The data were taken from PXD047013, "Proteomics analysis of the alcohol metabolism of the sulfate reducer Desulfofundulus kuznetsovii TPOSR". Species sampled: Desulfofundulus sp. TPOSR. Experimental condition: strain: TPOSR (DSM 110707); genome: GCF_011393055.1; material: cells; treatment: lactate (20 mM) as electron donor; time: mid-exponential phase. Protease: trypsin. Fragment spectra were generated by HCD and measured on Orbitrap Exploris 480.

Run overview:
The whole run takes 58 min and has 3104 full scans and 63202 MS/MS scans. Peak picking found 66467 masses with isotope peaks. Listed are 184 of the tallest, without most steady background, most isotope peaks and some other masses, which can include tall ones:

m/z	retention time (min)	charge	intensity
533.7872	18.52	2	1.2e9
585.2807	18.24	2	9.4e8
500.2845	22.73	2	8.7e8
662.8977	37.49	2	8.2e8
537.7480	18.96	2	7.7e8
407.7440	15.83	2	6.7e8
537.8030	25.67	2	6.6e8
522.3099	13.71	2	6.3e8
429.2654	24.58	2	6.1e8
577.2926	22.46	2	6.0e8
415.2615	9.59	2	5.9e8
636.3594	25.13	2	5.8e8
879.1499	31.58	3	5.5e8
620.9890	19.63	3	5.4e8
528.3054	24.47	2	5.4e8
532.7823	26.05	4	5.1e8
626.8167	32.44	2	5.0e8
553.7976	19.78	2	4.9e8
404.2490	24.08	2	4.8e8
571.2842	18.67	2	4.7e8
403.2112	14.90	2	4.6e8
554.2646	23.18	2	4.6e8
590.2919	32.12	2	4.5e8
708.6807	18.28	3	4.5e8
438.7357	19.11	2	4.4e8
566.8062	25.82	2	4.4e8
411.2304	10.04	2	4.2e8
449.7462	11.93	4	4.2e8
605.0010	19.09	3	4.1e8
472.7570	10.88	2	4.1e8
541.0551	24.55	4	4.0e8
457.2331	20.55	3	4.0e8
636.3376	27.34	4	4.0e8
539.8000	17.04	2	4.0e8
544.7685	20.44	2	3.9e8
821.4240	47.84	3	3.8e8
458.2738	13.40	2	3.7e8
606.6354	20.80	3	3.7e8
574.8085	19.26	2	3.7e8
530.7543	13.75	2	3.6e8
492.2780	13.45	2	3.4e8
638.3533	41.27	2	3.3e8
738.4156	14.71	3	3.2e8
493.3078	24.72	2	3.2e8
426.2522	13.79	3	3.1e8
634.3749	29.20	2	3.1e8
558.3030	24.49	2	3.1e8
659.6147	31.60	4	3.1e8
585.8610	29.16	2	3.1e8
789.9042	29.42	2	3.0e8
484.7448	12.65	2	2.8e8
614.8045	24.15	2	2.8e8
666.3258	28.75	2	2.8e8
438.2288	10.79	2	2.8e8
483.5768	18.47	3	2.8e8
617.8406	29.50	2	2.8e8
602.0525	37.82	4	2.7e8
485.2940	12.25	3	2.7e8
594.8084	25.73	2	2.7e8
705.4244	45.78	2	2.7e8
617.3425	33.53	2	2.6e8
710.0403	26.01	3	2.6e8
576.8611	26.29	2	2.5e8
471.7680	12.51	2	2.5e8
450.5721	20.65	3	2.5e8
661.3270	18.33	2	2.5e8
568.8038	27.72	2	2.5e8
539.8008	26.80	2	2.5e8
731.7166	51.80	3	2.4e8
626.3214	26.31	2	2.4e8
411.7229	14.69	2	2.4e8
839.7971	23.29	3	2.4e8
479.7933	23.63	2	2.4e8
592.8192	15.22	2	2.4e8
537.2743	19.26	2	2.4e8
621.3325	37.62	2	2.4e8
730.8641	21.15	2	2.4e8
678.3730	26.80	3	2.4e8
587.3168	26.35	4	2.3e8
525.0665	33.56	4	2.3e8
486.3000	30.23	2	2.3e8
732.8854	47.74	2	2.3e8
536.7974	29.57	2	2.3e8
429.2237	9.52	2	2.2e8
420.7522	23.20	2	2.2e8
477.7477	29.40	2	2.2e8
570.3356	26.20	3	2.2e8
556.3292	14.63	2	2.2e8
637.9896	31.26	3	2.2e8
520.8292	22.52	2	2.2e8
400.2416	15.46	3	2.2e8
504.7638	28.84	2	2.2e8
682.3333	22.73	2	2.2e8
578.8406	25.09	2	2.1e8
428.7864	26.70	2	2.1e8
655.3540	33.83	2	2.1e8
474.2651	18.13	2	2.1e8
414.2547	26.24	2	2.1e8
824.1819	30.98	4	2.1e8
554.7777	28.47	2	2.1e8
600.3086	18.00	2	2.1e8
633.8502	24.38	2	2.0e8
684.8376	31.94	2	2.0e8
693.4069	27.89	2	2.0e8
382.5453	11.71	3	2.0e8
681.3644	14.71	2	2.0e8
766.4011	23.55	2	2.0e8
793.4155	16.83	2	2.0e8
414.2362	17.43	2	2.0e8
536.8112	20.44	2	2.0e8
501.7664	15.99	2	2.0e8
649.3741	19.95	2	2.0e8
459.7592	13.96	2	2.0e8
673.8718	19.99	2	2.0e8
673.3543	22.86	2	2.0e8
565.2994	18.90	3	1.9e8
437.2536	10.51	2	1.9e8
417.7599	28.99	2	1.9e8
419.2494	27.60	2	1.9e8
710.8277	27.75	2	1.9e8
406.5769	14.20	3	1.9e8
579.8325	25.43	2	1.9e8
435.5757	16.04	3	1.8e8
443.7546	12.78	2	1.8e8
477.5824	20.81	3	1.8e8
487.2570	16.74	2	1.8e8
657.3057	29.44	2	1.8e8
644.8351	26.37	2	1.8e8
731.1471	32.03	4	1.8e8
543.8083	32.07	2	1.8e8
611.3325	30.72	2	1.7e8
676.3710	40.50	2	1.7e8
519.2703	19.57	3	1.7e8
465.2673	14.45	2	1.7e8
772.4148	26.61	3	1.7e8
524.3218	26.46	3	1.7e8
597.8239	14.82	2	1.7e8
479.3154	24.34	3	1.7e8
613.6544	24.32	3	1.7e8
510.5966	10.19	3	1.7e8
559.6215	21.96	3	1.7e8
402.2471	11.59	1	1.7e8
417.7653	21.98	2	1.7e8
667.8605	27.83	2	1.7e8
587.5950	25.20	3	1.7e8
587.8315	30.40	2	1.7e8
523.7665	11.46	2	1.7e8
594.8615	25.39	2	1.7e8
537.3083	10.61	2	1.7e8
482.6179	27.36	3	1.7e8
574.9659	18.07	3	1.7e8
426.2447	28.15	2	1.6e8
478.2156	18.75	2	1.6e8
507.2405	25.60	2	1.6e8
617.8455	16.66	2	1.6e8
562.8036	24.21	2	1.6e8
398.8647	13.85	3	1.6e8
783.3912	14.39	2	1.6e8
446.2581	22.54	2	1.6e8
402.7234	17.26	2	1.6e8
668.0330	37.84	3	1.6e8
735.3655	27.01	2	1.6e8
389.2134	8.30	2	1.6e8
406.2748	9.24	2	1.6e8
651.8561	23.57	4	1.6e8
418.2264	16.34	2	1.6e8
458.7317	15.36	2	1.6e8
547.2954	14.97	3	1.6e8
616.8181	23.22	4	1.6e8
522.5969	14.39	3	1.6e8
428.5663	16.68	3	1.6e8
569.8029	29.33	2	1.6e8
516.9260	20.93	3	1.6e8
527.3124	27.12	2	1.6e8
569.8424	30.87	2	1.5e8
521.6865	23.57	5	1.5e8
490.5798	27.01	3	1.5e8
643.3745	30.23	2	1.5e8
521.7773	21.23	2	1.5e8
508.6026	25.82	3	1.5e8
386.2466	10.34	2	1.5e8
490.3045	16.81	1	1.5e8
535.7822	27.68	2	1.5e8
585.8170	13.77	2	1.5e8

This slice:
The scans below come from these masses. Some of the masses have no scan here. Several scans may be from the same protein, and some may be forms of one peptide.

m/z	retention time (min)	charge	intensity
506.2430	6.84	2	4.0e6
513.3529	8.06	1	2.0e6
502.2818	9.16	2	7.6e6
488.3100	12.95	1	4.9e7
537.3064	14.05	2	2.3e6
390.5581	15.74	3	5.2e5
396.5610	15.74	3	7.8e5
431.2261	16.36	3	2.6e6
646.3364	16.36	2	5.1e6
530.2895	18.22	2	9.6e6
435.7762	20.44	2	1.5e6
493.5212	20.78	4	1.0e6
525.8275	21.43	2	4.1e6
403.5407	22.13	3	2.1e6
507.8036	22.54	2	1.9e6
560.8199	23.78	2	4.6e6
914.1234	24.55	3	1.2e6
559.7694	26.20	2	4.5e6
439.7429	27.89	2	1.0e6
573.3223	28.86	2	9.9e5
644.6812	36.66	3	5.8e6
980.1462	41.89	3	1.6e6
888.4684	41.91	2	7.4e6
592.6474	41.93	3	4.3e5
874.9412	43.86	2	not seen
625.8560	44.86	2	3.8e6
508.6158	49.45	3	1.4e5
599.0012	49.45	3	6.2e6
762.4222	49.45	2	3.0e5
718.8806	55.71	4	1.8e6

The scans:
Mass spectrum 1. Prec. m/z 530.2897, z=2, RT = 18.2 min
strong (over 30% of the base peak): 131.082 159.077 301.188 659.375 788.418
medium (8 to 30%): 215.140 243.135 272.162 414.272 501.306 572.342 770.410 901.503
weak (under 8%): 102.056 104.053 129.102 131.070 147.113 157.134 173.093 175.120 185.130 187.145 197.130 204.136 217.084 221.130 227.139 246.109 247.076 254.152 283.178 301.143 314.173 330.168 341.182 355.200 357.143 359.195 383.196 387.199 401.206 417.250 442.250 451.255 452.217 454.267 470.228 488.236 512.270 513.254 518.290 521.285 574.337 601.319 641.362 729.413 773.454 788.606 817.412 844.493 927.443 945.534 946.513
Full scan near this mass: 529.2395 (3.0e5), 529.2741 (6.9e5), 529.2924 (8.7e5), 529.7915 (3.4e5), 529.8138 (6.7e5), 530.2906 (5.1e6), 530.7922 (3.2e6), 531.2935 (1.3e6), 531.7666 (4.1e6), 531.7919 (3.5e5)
Putative peptide: SALESASLPGK
Probability correct: 99%
Assigned peaks: imm(E) at 102.06 | y1-H2O at 129.10 | a2 at 131.08 | y1 at 147.11 | internal AL-CO at 157.13 | b2 at 159.08 | internal AL at 185.13 | y2 at 204.14 | internal ES at 217.08 | internal LE at 243.14 | internal SAS at 246.11 | b3-H2O at 254.15 | b3 at 272.16 | y3-H2O at 283.18 | y3 at 301.19 | internal ALE at 314.17 | internal LES at 330.17 | internal SLPG at 355.20 | internal SASL at 359.20 | b4-H2O at 383.20 | b4 at 401.21 | y4 at 414.27 | y9-H2O++ at 442.25 | y9++ at 451.26 | b5-H2O at 470.23 | b5 at 488.24 | y5 at 501.31 | precursor-H2O++ at 521.29 | y6 at 572.34 | y7-H2O at 641.36 | y7 at 659.38 | y8-H2O at 770.41 | y8 at 788.42 | y9 at 901.50
Apparently also in the isolation window: ITASLGVAQAK (2+, m/z 529.81): b2 at 215.14 | y4 at 417.25 | y8 at 773.45 | y9 at 844.49 | y10 at 945.53

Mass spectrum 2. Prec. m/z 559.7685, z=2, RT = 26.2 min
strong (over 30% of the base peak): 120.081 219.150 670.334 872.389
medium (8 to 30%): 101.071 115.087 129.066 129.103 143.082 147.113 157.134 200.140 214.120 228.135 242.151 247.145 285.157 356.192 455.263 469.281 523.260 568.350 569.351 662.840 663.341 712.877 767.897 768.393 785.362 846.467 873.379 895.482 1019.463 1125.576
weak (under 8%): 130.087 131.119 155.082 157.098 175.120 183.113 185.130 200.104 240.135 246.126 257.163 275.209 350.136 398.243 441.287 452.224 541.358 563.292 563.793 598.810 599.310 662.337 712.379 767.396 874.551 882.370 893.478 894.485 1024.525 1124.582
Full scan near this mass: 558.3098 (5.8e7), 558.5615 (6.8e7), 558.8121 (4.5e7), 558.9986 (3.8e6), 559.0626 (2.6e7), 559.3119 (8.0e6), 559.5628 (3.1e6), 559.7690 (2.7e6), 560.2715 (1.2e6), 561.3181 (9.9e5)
Putative peptide: VFSDFAYNR
Probability correct: 99%
Assigned peaks: imm(F) at 120.08 | y1 at 175.12 | a2 at 219.15 | b2 at 247.15 | internal FSD at 350.14 | y3 at 452.22 | y4 at 523.26 | y5 at 670.33 | y6 at 785.36 | y7 at 872.39 | y8 at 1019.46
Apparently also in the isolation window: LAGGVAVIQVGAATETEMKEKK (4+, m/z 558.31): y1 at 147.11 | b2 at 185.13 | b3 at 242.15 | y2 at 275.21 | b5 at 398.24 | b6 at 469.28 | b7 at 568.35 | y7 at 893.48

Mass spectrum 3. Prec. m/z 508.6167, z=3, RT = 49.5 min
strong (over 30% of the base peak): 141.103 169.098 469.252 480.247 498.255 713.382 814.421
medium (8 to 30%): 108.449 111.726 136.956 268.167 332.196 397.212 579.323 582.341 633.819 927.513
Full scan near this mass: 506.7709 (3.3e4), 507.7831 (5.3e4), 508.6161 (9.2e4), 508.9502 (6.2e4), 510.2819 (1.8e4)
Putative peptide: PAVETVLTMLHAGGK
Probability correct: 99%
Assigned peaks: a2 at 141.10 | b2 at 169.10 | b3 at 268.17 | y4 at 332.20 | b4 at 397.21 | y5 at 469.25 | b5-H2O at 480.25 | b5 at 498.26 | b6-H2O at 579.32 | y6 at 582.34 | y7 at 713.38 | y8 at 814.42 | y9 at 927.51

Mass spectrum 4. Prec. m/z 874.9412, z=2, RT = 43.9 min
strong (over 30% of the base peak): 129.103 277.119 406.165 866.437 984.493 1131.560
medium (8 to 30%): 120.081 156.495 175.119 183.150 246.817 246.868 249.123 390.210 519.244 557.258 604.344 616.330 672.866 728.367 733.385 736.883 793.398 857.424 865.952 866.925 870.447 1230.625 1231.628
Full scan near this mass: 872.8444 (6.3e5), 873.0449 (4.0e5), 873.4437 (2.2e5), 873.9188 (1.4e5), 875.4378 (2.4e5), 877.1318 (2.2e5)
Putative peptide: FEELVFNHETLSQR
Probability correct: 99%
Assigned peaks: imm(F) at 120.08 | y1 at 175.12 | a2 at 249.12 | b2 at 277.12 | y3 at 390.21 | b3 at 406.17 | b4 at 519.24 | y5 at 604.34 | y12-NH3++ at 728.37 | y6 at 733.39 | y12++ at 736.88 | precursor-NH3++ at 866.44 | y7 at 870.45 | y8 at 984.49 | y9 at 1131.56 | y10 at 1230.63 | y10 13C at 1231.63

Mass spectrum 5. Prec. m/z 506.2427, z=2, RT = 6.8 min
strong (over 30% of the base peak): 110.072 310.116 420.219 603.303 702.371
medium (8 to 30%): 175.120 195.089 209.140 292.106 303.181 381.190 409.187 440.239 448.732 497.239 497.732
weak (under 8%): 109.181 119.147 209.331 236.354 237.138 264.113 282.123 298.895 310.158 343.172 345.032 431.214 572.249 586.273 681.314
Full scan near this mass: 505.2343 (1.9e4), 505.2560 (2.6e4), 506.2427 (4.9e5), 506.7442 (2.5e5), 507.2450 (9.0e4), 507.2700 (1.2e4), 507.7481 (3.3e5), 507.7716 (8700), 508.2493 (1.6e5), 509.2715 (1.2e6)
Putative peptide: DGHVYHQR
Probability correct: 99%
Assigned peaks: imm(H) at 110.07 | y1 at 175.12 | internal GH at 195.09 | a3 at 282.12 | b3-H2O at 292.11 | y2 at 303.18 | b3 at 310.12 | y5-NH3++ at 343.17 | a4 at 381.19 | b4 at 409.19 | y6++ at 420.22 | y3 at 440.24 | y7++ at 448.73 | precursor-H2O++ at 497.24 | precursor-NH3++ at 497.73 | b5 at 572.25 | y4-NH3 at 586.27 | y4 at 603.30 | y5 at 702.37

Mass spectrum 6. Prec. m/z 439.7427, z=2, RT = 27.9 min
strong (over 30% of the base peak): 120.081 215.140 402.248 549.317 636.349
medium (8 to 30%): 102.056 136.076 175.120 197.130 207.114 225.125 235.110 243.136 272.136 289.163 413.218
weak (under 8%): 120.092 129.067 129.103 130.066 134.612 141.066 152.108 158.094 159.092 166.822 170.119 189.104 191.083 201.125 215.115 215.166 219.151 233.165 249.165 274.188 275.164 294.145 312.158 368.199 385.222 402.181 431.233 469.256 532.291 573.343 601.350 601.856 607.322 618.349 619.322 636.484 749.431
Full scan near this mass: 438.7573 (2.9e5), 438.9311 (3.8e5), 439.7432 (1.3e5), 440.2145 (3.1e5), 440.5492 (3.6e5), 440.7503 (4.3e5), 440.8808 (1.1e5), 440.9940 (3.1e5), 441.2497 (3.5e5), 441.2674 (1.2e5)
Putative peptide: ELSFLNR
Probability correct: 99%
Assigned peaks: a1 at 102.06 | imm(F) at 120.08 | y1-NH3 at 158.09 | y1 at 175.12 | internal LS at 201.13 | internal SF-CO at 207.11 | a2 at 215.14 | b2-H2O at 225.13 | internal SF at 235.11 | b2 at 243.14 | y2-NH3 at 272.14 | y4++ at 275.16 | y2 at 289.16 | b3-H2O at 312.16 | y3-NH3 at 385.22 | y3 at 402.25 | precursor-NH3++ at 431.23 | y4-NH3 at 532.29 | y4 at 549.32 | y5-NH3 at 619.32 | y5 at 636.35 | y6 at 749.43

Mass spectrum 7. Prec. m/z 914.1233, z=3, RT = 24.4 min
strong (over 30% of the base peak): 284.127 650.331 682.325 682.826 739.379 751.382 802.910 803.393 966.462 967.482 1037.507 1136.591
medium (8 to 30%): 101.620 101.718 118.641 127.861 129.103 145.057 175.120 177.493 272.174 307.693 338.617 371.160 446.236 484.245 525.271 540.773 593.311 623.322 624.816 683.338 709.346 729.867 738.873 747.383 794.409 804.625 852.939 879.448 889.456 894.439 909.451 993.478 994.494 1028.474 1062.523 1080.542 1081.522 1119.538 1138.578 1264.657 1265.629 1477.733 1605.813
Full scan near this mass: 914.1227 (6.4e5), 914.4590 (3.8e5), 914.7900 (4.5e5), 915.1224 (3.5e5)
Putative peptide: FVSTHHGQVSPADLQVASQTGFSSPR
Probability correct: 99%
Assigned peaks: y1 at 175.12 | y2 at 272.17 | internal PAD at 284.13 | internal SPAD at 371.16 | y4 at 446.24 | internal PADLQ at 525.27 | b10++ at 540.77 | y5 at 593.31 | b12++ at 624.82 | y6 at 650.33 | b13++ at 682.33 | b13++ 13C at 682.83 | b6 at 709.35 | b14-H2O++ at 729.87 | b14++ at 738.87 | b14++ 13C at 739.38 | y7 at 751.38 | b15++ at 802.91 | y8 at 879.45 | b8 at 894.44 | y9 at 966.46 | b9 at 993.48 | y10 at 1037.51 | b10-H2O at 1062.52 | b10 at 1080.54 | y11-NH3 at 1119.54 | y11 at 1136.59 | y12 at 1264.66

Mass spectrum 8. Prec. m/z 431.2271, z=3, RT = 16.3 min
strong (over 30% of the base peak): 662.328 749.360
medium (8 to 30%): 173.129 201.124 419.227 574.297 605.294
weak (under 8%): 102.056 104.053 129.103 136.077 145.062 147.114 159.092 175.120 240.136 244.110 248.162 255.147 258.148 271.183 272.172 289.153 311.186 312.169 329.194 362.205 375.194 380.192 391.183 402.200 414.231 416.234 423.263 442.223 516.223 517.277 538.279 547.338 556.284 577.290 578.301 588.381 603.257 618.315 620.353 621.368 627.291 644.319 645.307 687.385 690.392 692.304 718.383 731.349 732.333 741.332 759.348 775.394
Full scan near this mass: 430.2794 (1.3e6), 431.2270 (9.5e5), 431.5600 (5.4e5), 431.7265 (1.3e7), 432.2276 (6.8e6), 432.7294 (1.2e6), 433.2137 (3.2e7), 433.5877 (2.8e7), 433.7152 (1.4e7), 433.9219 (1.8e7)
Putative peptide: RPGMYIGSTGPR
Probability correct: 99%
Assigned peaks: imm(M) at 104.05 | imm(Y) at 136.08 | y1 at 175.12 | internal IGS-H2O at 240.14 | y2-NH3 at 255.15 | internal IGS at 258.15 | y2 at 272.17 | b3 at 311.19 | y3-NH3 at 312.17 | y3 at 329.19 | a4 at 414.23 | b4 at 442.22 | y5 at 517.28 | y6-H2O at 556.28 | y6 at 574.30 | b5 at 605.29 | y7 at 687.39 | b6 at 718.38 | b7 at 775.39

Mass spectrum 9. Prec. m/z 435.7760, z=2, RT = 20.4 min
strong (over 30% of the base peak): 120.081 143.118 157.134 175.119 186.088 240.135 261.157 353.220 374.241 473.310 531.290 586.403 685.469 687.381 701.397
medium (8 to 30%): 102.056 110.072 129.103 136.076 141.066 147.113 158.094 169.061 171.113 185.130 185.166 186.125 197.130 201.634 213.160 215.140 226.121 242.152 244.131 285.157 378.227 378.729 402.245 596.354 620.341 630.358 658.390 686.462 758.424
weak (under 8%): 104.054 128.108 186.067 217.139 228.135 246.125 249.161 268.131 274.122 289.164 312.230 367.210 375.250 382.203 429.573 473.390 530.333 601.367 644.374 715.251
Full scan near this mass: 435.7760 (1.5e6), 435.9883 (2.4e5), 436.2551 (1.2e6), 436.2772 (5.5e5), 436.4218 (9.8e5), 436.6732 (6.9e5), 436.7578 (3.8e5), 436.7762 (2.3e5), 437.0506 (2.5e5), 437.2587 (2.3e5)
Putative peptide: ANVLVLNK
Probability correct: 99%
Assigned peaks: y1-H2O at 129.10 | y1 at 147.11 | a2 at 158.09 | b2-NH3 at 169.06 | b2 at 186.09 | y2-NH3 at 244.13 | y2 at 261.16 | b3-NH3 at 268.13 | b3 at 285.16 | internal VLV at 312.23 | y3 at 374.24 | y4 at 473.31 | y6 at 685.47

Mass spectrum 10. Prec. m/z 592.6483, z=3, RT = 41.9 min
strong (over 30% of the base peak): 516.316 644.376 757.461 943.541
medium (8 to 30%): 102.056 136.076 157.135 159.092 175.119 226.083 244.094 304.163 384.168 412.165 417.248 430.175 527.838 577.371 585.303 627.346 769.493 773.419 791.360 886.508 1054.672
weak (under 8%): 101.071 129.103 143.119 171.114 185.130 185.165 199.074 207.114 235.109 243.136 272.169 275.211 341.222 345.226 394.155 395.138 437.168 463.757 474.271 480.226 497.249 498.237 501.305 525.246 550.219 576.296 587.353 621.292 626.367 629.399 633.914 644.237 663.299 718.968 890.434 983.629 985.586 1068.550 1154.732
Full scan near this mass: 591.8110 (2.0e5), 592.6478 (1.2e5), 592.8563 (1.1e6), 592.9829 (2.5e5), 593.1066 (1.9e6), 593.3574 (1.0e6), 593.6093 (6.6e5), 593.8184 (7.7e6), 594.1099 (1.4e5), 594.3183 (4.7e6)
Putative peptide: YGAEEIQVLEGLEAVR
Probability correct: 98%
Assigned peaks: imm(Q) at 101.07 | imm(E) at 102.06 | imm(Y) at 136.08 | y1 at 175.12 | internal IQV at 341.22 | y3 at 345.23 | y4 at 474.27 | b5 at 550.22 | y5 at 587.35 | y6-H2O at 626.37 | y6-NH3 at 627.35 | y6 at 644.38 | b6 at 663.30 | y7 at 773.42 | b7 at 791.36 | y8 at 886.51 | b8 at 890.43 | y9 at 985.59
Apparently also in the isolation window: ALYASDPLTGLIVAGALIKPEKK (4+, m/z 592.86): b2 at 185.13 | y2 at 275.21 | y4 at 501.31 | b6 at 621.29 | y5 at 629.40 | y9 at 983.63 | y10 at 1054.67

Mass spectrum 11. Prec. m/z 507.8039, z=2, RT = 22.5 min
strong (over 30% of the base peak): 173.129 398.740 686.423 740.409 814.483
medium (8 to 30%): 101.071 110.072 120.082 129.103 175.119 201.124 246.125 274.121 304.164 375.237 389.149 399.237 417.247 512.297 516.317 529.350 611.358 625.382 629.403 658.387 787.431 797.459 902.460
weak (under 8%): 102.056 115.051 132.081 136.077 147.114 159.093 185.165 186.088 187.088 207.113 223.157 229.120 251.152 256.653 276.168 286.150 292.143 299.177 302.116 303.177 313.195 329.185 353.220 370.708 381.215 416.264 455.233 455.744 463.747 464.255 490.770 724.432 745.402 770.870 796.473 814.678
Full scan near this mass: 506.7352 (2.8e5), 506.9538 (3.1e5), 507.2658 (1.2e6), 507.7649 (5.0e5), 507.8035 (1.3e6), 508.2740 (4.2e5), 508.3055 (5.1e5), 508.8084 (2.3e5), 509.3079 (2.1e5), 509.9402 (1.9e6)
Putative peptide: TVQGLVIER
Probability correct: 99%
Assigned peaks: imm(Q) at 101.07 | imm(E) at 102.06 | a2 at 173.13 | y1 at 175.12 | internal QG at 186.09 | b2 at 201.12 | y2-H2O at 286.15 | y2 at 304.16 | b3 at 329.19 | y7-H2O++ at 398.74 | y3-H2O at 399.24 | y3 at 417.25 | y4 at 516.32 | y5 at 629.40 | y6 at 686.42 | y7-H2O at 796.47 | y7-NH3 at 797.46 | y7 at 814.48
Apparently also in the isolation window: SWDLHVTR (2+, m/z 507.27): b2 at 274.12 | y2 at 276.17 | y3 at 375.24 | b3 at 389.15 | y4 at 512.30 | y5 at 625.38 | y6 at 740.41

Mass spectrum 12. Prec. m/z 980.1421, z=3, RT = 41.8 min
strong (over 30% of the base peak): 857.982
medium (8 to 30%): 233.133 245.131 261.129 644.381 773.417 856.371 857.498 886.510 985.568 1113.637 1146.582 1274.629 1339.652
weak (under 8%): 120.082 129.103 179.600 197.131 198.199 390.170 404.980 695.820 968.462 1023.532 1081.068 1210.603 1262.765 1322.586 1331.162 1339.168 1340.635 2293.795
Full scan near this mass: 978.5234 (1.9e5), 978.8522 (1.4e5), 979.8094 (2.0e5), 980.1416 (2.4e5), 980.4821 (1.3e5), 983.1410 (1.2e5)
Compared with scan 10, this peptide measures about 1162.48 Da heavier. The peaks in common include that scan's y6, y7, y8 and y9.
Putative peptide: M[+15.9949]LEQEMN[+0.9840]NRYGAEEIQVLEGLEAVR
Probability correct: 70%
Lower-ranked matches: M[+15.9949]LEQEMNN[+0.9840]RYGAEEIQVLEGLEAVR, probability 10%
The doubt is over which residue is modified.
Assigned peaks under the best match: b2-CH4SO at 197.13 | a2 at 233.13 | b2 at 261.13 | b3 at 390.17 | y6 at 644.38 | y7 at 773.42 | y8 at 886.51 | y9 at 985.57 | y18++ at 1023.53 | y19++ at 1081.07 | y10 at 1113.64 | y20++ at 1146.58 | y23-NH3++ at 1331.16 | y23++ at 1339.65

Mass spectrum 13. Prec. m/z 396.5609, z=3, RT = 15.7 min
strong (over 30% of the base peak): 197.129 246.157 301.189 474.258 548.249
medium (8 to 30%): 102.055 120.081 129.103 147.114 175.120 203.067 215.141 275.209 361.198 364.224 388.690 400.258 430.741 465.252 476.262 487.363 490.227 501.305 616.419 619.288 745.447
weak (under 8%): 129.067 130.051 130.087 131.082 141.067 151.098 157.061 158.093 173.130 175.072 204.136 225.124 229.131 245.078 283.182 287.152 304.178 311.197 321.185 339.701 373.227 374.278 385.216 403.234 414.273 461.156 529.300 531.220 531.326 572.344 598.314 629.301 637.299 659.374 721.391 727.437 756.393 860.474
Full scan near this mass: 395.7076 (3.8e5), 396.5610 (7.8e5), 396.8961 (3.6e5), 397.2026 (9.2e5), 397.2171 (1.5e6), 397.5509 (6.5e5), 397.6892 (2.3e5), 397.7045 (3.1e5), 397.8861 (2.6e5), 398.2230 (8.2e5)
Relative to scan 1, this peptide measures about 128.10 Da heavier. Recurring here: scan 1's y1, y2, y3, y4, y5, y6 and y7. Moved by the same mass: that scan's b3 to 400.26 (b4 here), b4 to 529.30 (b5 here).
Putative peptide: KSALESASLPGK
Probability correct: 99%
Assigned peaks: imm(E) at 102.06 | y1-H2O at 129.10 | y1-NH3 at 130.09 | y1 at 147.11 | y3++ at 151.10 | y2 at 204.14 | y3 at 301.19 | y7-H2O++ at 321.19 | b4 at 400.26 | y4 at 414.27 | y5 at 501.31 | b5 at 529.30 | y6 at 572.34 | y7 at 659.37 | b8-H2O at 756.39

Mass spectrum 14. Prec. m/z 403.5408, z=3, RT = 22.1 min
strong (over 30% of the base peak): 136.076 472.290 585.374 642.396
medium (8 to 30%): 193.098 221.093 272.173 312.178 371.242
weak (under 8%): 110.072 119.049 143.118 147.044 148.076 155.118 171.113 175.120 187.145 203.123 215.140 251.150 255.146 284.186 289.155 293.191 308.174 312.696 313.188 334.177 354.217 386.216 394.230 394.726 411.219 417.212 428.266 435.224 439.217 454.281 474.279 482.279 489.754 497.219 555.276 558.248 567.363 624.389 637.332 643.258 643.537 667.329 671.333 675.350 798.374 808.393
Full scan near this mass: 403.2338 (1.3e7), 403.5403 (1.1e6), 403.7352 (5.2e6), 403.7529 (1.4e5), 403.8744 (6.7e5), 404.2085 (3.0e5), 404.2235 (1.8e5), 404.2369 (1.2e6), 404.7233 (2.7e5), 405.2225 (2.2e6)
Putative peptide: VMGLHLMDHR
Probability correct: 90%
Assigned peaks: imm(H) at 110.07 | y1 at 175.12 | a2 at 203.12 | y2 at 312.18 | y8++ at 489.75 | y9++ at 555.28 | y4 at 558.25 | y5 at 671.33 | y6 at 808.39
Apparently also in the isolation window: YGLTVPR (2+, m/z 403.23): b2 at 221.09 | y2 at 272.17 | b3 at 334.18 | y3 at 371.24 | b4 at 435.22 | y4 at 472.29 | y5 at 585.37 | y6 at 642.40

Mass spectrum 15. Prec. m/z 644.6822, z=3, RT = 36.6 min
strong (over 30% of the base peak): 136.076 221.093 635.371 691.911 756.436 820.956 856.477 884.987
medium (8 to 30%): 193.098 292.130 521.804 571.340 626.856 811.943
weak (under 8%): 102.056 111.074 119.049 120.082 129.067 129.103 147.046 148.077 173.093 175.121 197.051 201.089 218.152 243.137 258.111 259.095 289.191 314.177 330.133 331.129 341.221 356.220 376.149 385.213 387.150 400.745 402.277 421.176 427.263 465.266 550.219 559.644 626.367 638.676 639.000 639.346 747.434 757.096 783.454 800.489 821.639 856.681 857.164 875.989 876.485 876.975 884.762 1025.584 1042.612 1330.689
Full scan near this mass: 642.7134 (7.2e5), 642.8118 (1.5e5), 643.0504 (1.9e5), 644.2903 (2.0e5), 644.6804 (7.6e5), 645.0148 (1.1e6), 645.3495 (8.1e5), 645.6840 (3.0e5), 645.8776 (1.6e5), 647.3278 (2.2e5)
Against scan 10, this peptide measures about 156.10 Da heavier. Recurring here: that scan's b5 and y1. Shifted by that mass: scan 10's y6 to 800.49 (y7 here), y8 to 1042.61 (y9 here).
Putative peptide: YGAEEIQVLEGLEAVRR
Probability correct: 99%
Assigned peaks: imm(E) at 102.06 | internal GA at 129.07 | imm(Y) at 136.08 | internal AE-CO at 173.09 | y1 at 175.12 | a2 at 193.10 | internal AE at 201.09 | b2 at 221.09 | internal EI at 243.14 | internal GAE at 258.11 | internal EE at 259.10 | b3 at 292.13 | internal AEE at 330.13 | internal IQV at 341.22 | y7++ at 400.75 | b4 at 421.18 | y8++ at 465.27 | y9++ at 521.80 | b5 at 550.22 | y10++ at 571.34 | y11-H2O++ at 626.37 | y11-NH3++ at 626.86 | y11++ at 635.37 | precursor-H2O+++ at 638.68 | precursor-NH3+++ at 639.00 | y12++ at 691.91 | y13-H2O++ at 747.43 | y13++ at 756.44 | y7-NH3 at 783.45 | y7 at 800.49 | y14-H2O++ at 811.94 | y14++ at 820.96 | y15++ at 856.48 | y16-H2O++ at 875.99 | y16-NH3++ at 876.49 | y16++ at 884.99 | y9-NH3 at 1025.58 | y9 at 1042.61

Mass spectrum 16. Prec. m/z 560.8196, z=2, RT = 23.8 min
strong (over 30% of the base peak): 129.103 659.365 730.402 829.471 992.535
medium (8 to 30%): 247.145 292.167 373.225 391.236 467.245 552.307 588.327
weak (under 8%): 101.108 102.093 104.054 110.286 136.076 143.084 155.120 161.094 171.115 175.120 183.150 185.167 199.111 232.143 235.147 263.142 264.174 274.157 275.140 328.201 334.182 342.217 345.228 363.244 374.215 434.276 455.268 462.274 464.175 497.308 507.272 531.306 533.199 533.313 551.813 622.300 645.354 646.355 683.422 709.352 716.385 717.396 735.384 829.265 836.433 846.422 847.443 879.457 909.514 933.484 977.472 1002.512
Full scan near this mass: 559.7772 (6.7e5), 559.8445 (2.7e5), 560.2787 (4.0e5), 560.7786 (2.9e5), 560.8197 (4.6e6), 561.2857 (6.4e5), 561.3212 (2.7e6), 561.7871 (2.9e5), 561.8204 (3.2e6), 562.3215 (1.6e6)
Putative peptide: KYVAAGWLGR
Probability correct: 99%
Assigned peaks: a1 at 101.11 | imm(Y) at 136.08 | internal AA at 143.08 | internal VA at 171.12 | y1 at 175.12 | y2 at 232.14 | internal YV-CO at 235.15 | internal YV at 263.14 | a2 at 264.17 | b2-H2O at 274.16 | b2-NH3 at 275.14 | b2 at 292.17 | y3-NH3 at 328.20 | y3 at 345.23 | a3 at 363.24 | b3-H2O at 373.23 | b3 at 391.24 | a4 at 434.28 | b4 at 462.27 | y4 at 531.31 | b5 at 533.31 | precursor-H2O++ at 551.81 | precursor-NH3++ at 552.31 | y5 at 588.33 | y6 at 659.37 | y7 at 730.40 | y8 at 829.47 | y9 at 992.54

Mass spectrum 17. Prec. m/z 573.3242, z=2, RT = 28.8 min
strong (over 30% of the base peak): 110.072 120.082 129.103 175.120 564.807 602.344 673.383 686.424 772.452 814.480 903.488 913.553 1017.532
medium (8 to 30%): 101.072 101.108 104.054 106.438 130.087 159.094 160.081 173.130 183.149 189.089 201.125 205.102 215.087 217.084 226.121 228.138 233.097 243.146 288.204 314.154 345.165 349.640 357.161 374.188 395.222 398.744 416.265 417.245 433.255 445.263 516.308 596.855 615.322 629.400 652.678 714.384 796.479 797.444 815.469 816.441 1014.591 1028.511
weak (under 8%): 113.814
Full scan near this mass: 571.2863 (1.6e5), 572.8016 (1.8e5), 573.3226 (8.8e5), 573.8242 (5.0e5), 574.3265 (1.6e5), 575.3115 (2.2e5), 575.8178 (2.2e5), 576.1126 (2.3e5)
Against scan 11, this peptide measures about 131.04 Da heavier. Recurring here: that scan's y1, y3, y4, y5, y6 and y7.
Putative peptide: MTVQGLVIER
Probability correct: 99%
Assigned peaks: imm(Q) at 101.07 | imm(M) at 104.05 | y1 at 175.12 | a2 at 205.10 | b2-H2O at 215.09 | b2 at 233.10 | b3-H2O at 314.15 | y7-H2O++ at 398.74 | y3 at 417.25 | y4 at 516.31 | precursor-NH3++ at 564.81 | y5 at 629.40 | y6 at 686.42 | y7-H2O at 796.48 | y7-NH3 at 797.44 | y7 at 814.48 | y8 at 913.55 | y9 at 1014.59

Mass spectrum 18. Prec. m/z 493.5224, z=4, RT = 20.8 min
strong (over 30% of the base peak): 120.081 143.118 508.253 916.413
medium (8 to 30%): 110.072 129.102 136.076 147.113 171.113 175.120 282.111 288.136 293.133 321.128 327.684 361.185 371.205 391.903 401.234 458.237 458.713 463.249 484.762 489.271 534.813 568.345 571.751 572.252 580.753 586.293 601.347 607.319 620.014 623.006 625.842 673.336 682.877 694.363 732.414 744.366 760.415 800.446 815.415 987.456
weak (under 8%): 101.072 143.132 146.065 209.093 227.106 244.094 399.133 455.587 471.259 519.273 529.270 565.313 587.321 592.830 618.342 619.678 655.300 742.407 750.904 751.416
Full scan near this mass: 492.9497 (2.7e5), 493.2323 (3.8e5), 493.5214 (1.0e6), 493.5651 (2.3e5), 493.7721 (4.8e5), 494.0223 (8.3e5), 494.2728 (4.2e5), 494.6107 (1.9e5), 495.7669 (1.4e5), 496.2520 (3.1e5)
Putative peptide: NKEVLHNRPIYVFGER
Probability correct: 98%
Assigned peaks: imm(H) at 110.07 | imm(F) at 120.08 | imm(Y) at 136.08 | y1 at 175.12 | y3 at 361.19 | b10+++ at 401.23 | b11+++ at 455.59 | y11+++ at 463.25 | b4 at 471.26 | precursor-NH3++++ at 489.27 | y4 at 508.25 | b10-NH3++ at 592.83 | b10++ at 601.35 | y5 at 607.32 | y15+++ at 619.68 | y15+++ 13C at 620.01 | y10++ at 625.84 | b11++ at 682.88 | y11++ at 694.36 | b12++ at 732.41 | y12-NH3++ at 742.41 | y12++ at 750.90 | y13++ at 800.45

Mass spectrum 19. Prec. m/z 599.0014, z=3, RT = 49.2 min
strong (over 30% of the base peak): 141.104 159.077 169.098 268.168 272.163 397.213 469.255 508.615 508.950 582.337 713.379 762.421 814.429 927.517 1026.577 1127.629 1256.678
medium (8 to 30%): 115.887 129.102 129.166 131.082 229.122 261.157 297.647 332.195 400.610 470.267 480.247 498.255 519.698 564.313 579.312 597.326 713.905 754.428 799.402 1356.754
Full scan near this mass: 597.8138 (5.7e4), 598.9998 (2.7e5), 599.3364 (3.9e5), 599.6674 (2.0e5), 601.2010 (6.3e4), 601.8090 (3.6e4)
Relative to scan 3, this peptide measures about 271.15 Da heavier. The two peak together, so the shorter may have broken off the longer in the ion source. The peaks in common include that scan's y4, y5, y6, y7, y8 and y9.
Putative peptide: TGLPAVETVLTMLHAGGK
Probability correct: 99%
Assigned peaks: y1-H2O at 129.10 | y3++ at 131.08 | internal PA-CO at 141.10 | b2 at 159.08 | internal PA at 169.10 | internal VE at 229.12 | y3 at 261.16 | internal GLP at 268.17 | b3 at 272.16 | y4 at 332.20 | internal PAVE at 397.21 | y5 at 469.26 | internal PAVET at 498.26 | y15+++ at 508.62 | y15+++ 13C at 508.95 | y11++ at 564.31 | y6 at 582.34 | internal PAVETV at 597.33 | y7 at 713.38 | y15++ at 762.42 | y8 at 814.43 | y9 at 927.52 | y10 at 1026.58 | y11 at 1127.63 | y12 at 1256.68

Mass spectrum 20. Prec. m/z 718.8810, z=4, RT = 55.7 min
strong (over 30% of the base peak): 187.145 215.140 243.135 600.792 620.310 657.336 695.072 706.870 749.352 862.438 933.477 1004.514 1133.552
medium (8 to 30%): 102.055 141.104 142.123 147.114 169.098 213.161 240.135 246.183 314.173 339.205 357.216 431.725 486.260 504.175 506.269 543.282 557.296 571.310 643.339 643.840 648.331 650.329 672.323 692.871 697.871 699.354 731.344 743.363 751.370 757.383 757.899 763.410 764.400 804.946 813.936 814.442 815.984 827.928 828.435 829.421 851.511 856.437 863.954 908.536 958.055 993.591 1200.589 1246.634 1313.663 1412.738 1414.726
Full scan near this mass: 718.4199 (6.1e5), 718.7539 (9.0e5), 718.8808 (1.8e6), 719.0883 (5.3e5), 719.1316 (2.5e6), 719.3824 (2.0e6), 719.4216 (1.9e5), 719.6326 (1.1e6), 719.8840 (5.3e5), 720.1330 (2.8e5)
Putative peptide: ITPSTSLADAKDVDLVIEAAIENMEVK
Probability correct: 99%
Assigned peaks: imm(E) at 102.06 | y1 at 147.11 | a2 at 187.15 | internal LV at 213.16 | b2 at 215.14 | internal IE at 243.14 | y2 at 246.18 | internal IEA at 314.17 | y3-H2O at 357.22 | y7++ at 431.73 | internal PSTSL at 486.26 | internal ENME at 504.18 | y4 at 506.27 | internal PSTSLA at 557.30 | y5 at 620.31 | b14-NH3++ at 699.35 | y6-H2O at 731.34 | y6 at 749.35 | b15++ at 764.40 | b16++ at 813.94 | b16++ 13C at 814.44 | y15-NH3++ at 828.44 | y7 at 862.44 | y8 at 933.48 | y9 at 1004.51 | y10 at 1133.55 | y11 at 1246.63 | b14 at 1414.73

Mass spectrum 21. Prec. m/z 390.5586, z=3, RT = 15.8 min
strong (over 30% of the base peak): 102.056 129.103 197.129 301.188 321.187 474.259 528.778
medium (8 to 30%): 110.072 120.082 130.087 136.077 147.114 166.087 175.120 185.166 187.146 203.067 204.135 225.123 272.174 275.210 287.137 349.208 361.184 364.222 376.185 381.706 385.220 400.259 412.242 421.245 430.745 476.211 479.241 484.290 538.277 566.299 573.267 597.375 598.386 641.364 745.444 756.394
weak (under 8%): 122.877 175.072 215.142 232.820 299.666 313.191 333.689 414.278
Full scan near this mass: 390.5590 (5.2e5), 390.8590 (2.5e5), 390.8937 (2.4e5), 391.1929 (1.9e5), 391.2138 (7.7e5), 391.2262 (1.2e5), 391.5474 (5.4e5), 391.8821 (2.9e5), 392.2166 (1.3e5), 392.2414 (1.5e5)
Compared with scan 13, the neutral mass is about 18.01 Da lighter. The peaks in common include that scan's b4, y1, y2, y3 and y4. Shifted by that mass: scan 13's y7 to 641.36.
Putative peptide: KSALES[-18.0106]ASLPGK
Probability correct: 65%
Lower-ranked matches: KSALESAS[-18.0106]LPGK, probability 15%; KSALE[-18.0106]SASLPGK, probability 10%
The doubt is over which residue is modified.
Assigned peaks under the best match: imm(E) at 102.06 | y1-H2O at 129.10 | y1-NH3 at 130.09 | y1 at 147.11 | y2 at 204.14 | b6++ at 299.67 | y3 at 301.19 | y7++ at 321.19 | b4 at 400.26 | y4 at 414.28 | y7 at 641.36 | b8 at 756.39

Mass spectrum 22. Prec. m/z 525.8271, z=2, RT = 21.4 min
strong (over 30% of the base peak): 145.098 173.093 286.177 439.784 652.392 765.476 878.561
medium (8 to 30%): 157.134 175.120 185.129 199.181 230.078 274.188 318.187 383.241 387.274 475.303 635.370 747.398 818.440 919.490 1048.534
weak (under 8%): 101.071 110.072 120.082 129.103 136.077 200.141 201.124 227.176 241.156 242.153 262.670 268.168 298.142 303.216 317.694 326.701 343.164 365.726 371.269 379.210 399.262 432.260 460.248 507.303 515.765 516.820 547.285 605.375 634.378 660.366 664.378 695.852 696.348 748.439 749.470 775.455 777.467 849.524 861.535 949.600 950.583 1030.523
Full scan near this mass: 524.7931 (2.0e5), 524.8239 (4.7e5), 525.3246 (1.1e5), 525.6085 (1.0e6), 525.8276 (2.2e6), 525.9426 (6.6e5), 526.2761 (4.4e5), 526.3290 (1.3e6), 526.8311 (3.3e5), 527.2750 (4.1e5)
Putative peptide: TALIQHLVR
Probability correct: 99%
Assigned peaks: imm(Q) at 101.07 | imm(H) at 110.07 | a2 at 145.10 | internal AL-CO at 157.13 | b2 at 173.09 | y1 at 175.12 | internal AL at 185.13 | internal LI-CO at 199.18 | internal LI at 227.18 | internal IQ at 242.15 | y4++ at 262.67 | b3-H2O at 268.17 | y2 at 274.19 | b3 at 286.18 | y5-NH3++ at 318.19 | y5++ at 326.70 | a4 at 371.27 | internal IQH at 379.21 | y6++ at 383.24 | y3 at 387.27 | b4 at 399.26 | y7++ at 439.78 | y8++ at 475.30 | y4-NH3 at 507.30 | precursor-H2O++ at 516.82 | y5-NH3 at 635.37 | y5 at 652.39 | b6 at 664.38 | a7 at 749.47 | y6 at 765.48 | b7 at 777.47 | y7-NH3 at 861.54 | y7 at 878.56 | y8 at 949.60

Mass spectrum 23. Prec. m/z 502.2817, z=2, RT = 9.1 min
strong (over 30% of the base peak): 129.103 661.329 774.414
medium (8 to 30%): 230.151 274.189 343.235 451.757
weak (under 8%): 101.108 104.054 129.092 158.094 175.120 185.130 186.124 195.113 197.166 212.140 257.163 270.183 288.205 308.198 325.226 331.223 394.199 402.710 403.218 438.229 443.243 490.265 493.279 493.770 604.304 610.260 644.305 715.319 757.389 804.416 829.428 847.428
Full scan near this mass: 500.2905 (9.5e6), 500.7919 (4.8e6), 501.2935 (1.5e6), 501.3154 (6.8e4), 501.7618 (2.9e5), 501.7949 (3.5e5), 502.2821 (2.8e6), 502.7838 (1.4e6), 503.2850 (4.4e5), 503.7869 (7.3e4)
Putative peptide: TKLGNSEVR
Probability correct: 99%
Assigned peaks: imm(K) at 101.11 | y1-NH3 at 158.09 | y1 at 175.12 | b2-H2O at 212.14 | b2 at 230.15 | y2-NH3 at 257.16 | y2 at 274.19 | b3-H2O at 325.23 | b3 at 343.24 | y8-NH3++ at 443.24 | y8++ at 451.76 | y4 at 490.27 | precursor-H2O++ at 493.28 | precursor-NH3++ at 493.77 | y5 at 604.30 | y6-NH3 at 644.31 | y6 at 661.33 | y7-NH3 at 757.39 | y7 at 774.41

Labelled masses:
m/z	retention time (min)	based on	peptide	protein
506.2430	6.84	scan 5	DGHVYHQR	gyrB
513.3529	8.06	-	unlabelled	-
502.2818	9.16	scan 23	TKLGNSEVR	gyrB
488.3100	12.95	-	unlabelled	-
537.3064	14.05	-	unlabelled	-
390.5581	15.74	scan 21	KSALES[-18.0106]ASLPGK (site uncertain)	gyrB
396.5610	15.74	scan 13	KSALESASLPGK	gyrB
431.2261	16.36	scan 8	RPGMYIGSTGPR	gyrB
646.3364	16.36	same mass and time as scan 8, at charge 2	RPGMYIGSTGPR	gyrB
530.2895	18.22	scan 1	SALESASLPGK	gyrB
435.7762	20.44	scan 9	ANVLVLNK	GTPase, G3E family (A0A1M6HVM2)
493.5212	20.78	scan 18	NKEVLHNRPIYVFGER	gyrB
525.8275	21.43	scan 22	TALIQHLVR	GTPase, G3E family (A0A1M6HVM2)
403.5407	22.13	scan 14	VMGLHLMDHR	GTPase, G3E family (A0A1M6HVM2)
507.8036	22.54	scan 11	TVQGLVIER	Putative radical SAM enzyme, TIGR03279 family (A0A1M6HI74)
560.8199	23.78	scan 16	KYVAAGWLGR	3-hydroxybutyryl-CoA dehydrogenase (A0A1M6KEN2)
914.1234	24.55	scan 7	FVSTHHGQVSPADLQVASQTGFSSPR	GTPase, G3E family (A0A1M6HVM2)
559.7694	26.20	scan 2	VFSDFAYNR	DUF4194 domain-containing protein (A0A1M6IP46)
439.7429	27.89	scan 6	ELSFLNR	gyrB
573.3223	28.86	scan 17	MTVQGLVIER	Putative radical SAM enzyme, TIGR03279 family (A0A1M6HI74)
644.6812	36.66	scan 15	YGAEEIQVLEGLEAVRR	gyrB
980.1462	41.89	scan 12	M[+15.9949]LEQEMN[+0.9840]NRYGAEEIQVLEGLEAVR (uncertain)	gyrB, if the peptide is right
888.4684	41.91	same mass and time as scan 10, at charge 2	YGAEEIQVLEGLEAVR	gyrB
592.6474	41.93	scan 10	YGAEEIQVLEGLEAVR	gyrB
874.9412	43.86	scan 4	FEELVFNHETLSQR	gyrB
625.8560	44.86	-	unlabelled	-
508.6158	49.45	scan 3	PAVETVLTMLHAGGK	gyrB
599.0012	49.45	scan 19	TGLPAVETVLTMLHAGGK	gyrB
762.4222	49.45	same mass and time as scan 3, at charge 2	PAVETVLTMLHAGGK	gyrB
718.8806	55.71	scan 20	ITPSTSLADAKDVDLVIEAAIENMEVK	3-hydroxybutyryl-CoA dehydrogenase (A0A1M6KEN2)

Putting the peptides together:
- Scans 1, 3, 4, 5, 6, 8, 10, 13, 15, 18, 19, 21 and 23: 12 peptides of DNA gyrase subunit B (gyrB, A0A1M6D121, Desulfofundulus thermosubterraneus). These scans cover residues 10-38, 90-107, 141-148, 180-193, 196-202, 235-250, 341-349 and 398-409 of its 636 residues. Scan 12 may belong here too.
- Scans 7, 9, 14 and 22: 4 peptides of GTPase, G3E family (SAMN02745219_02117, A0A1M6HVM2, Desulfofundulus thermosubterraneus). These scans cover residues 15-23, 106-115, 145-152 and 177-202 of its 360 residues.
- Scans 11 and 17: 2 peptides of Putative radical SAM enzyme, TIGR03279 family (SAMN02745219_02026, A0A1M6HI74, Desulfofundulus thermosubterraneus). These scans cover residues 1-10 of its 436 residues.
- Scans 16 and 20: 2 peptides of 3-hydroxybutyryl-CoA dehydrogenase (SAMN02745219_02856, A0A1M6KEN2, Desulfofundulus thermosubterraneus). These scans cover residues 71-97 and 264-273 of its 284 residues.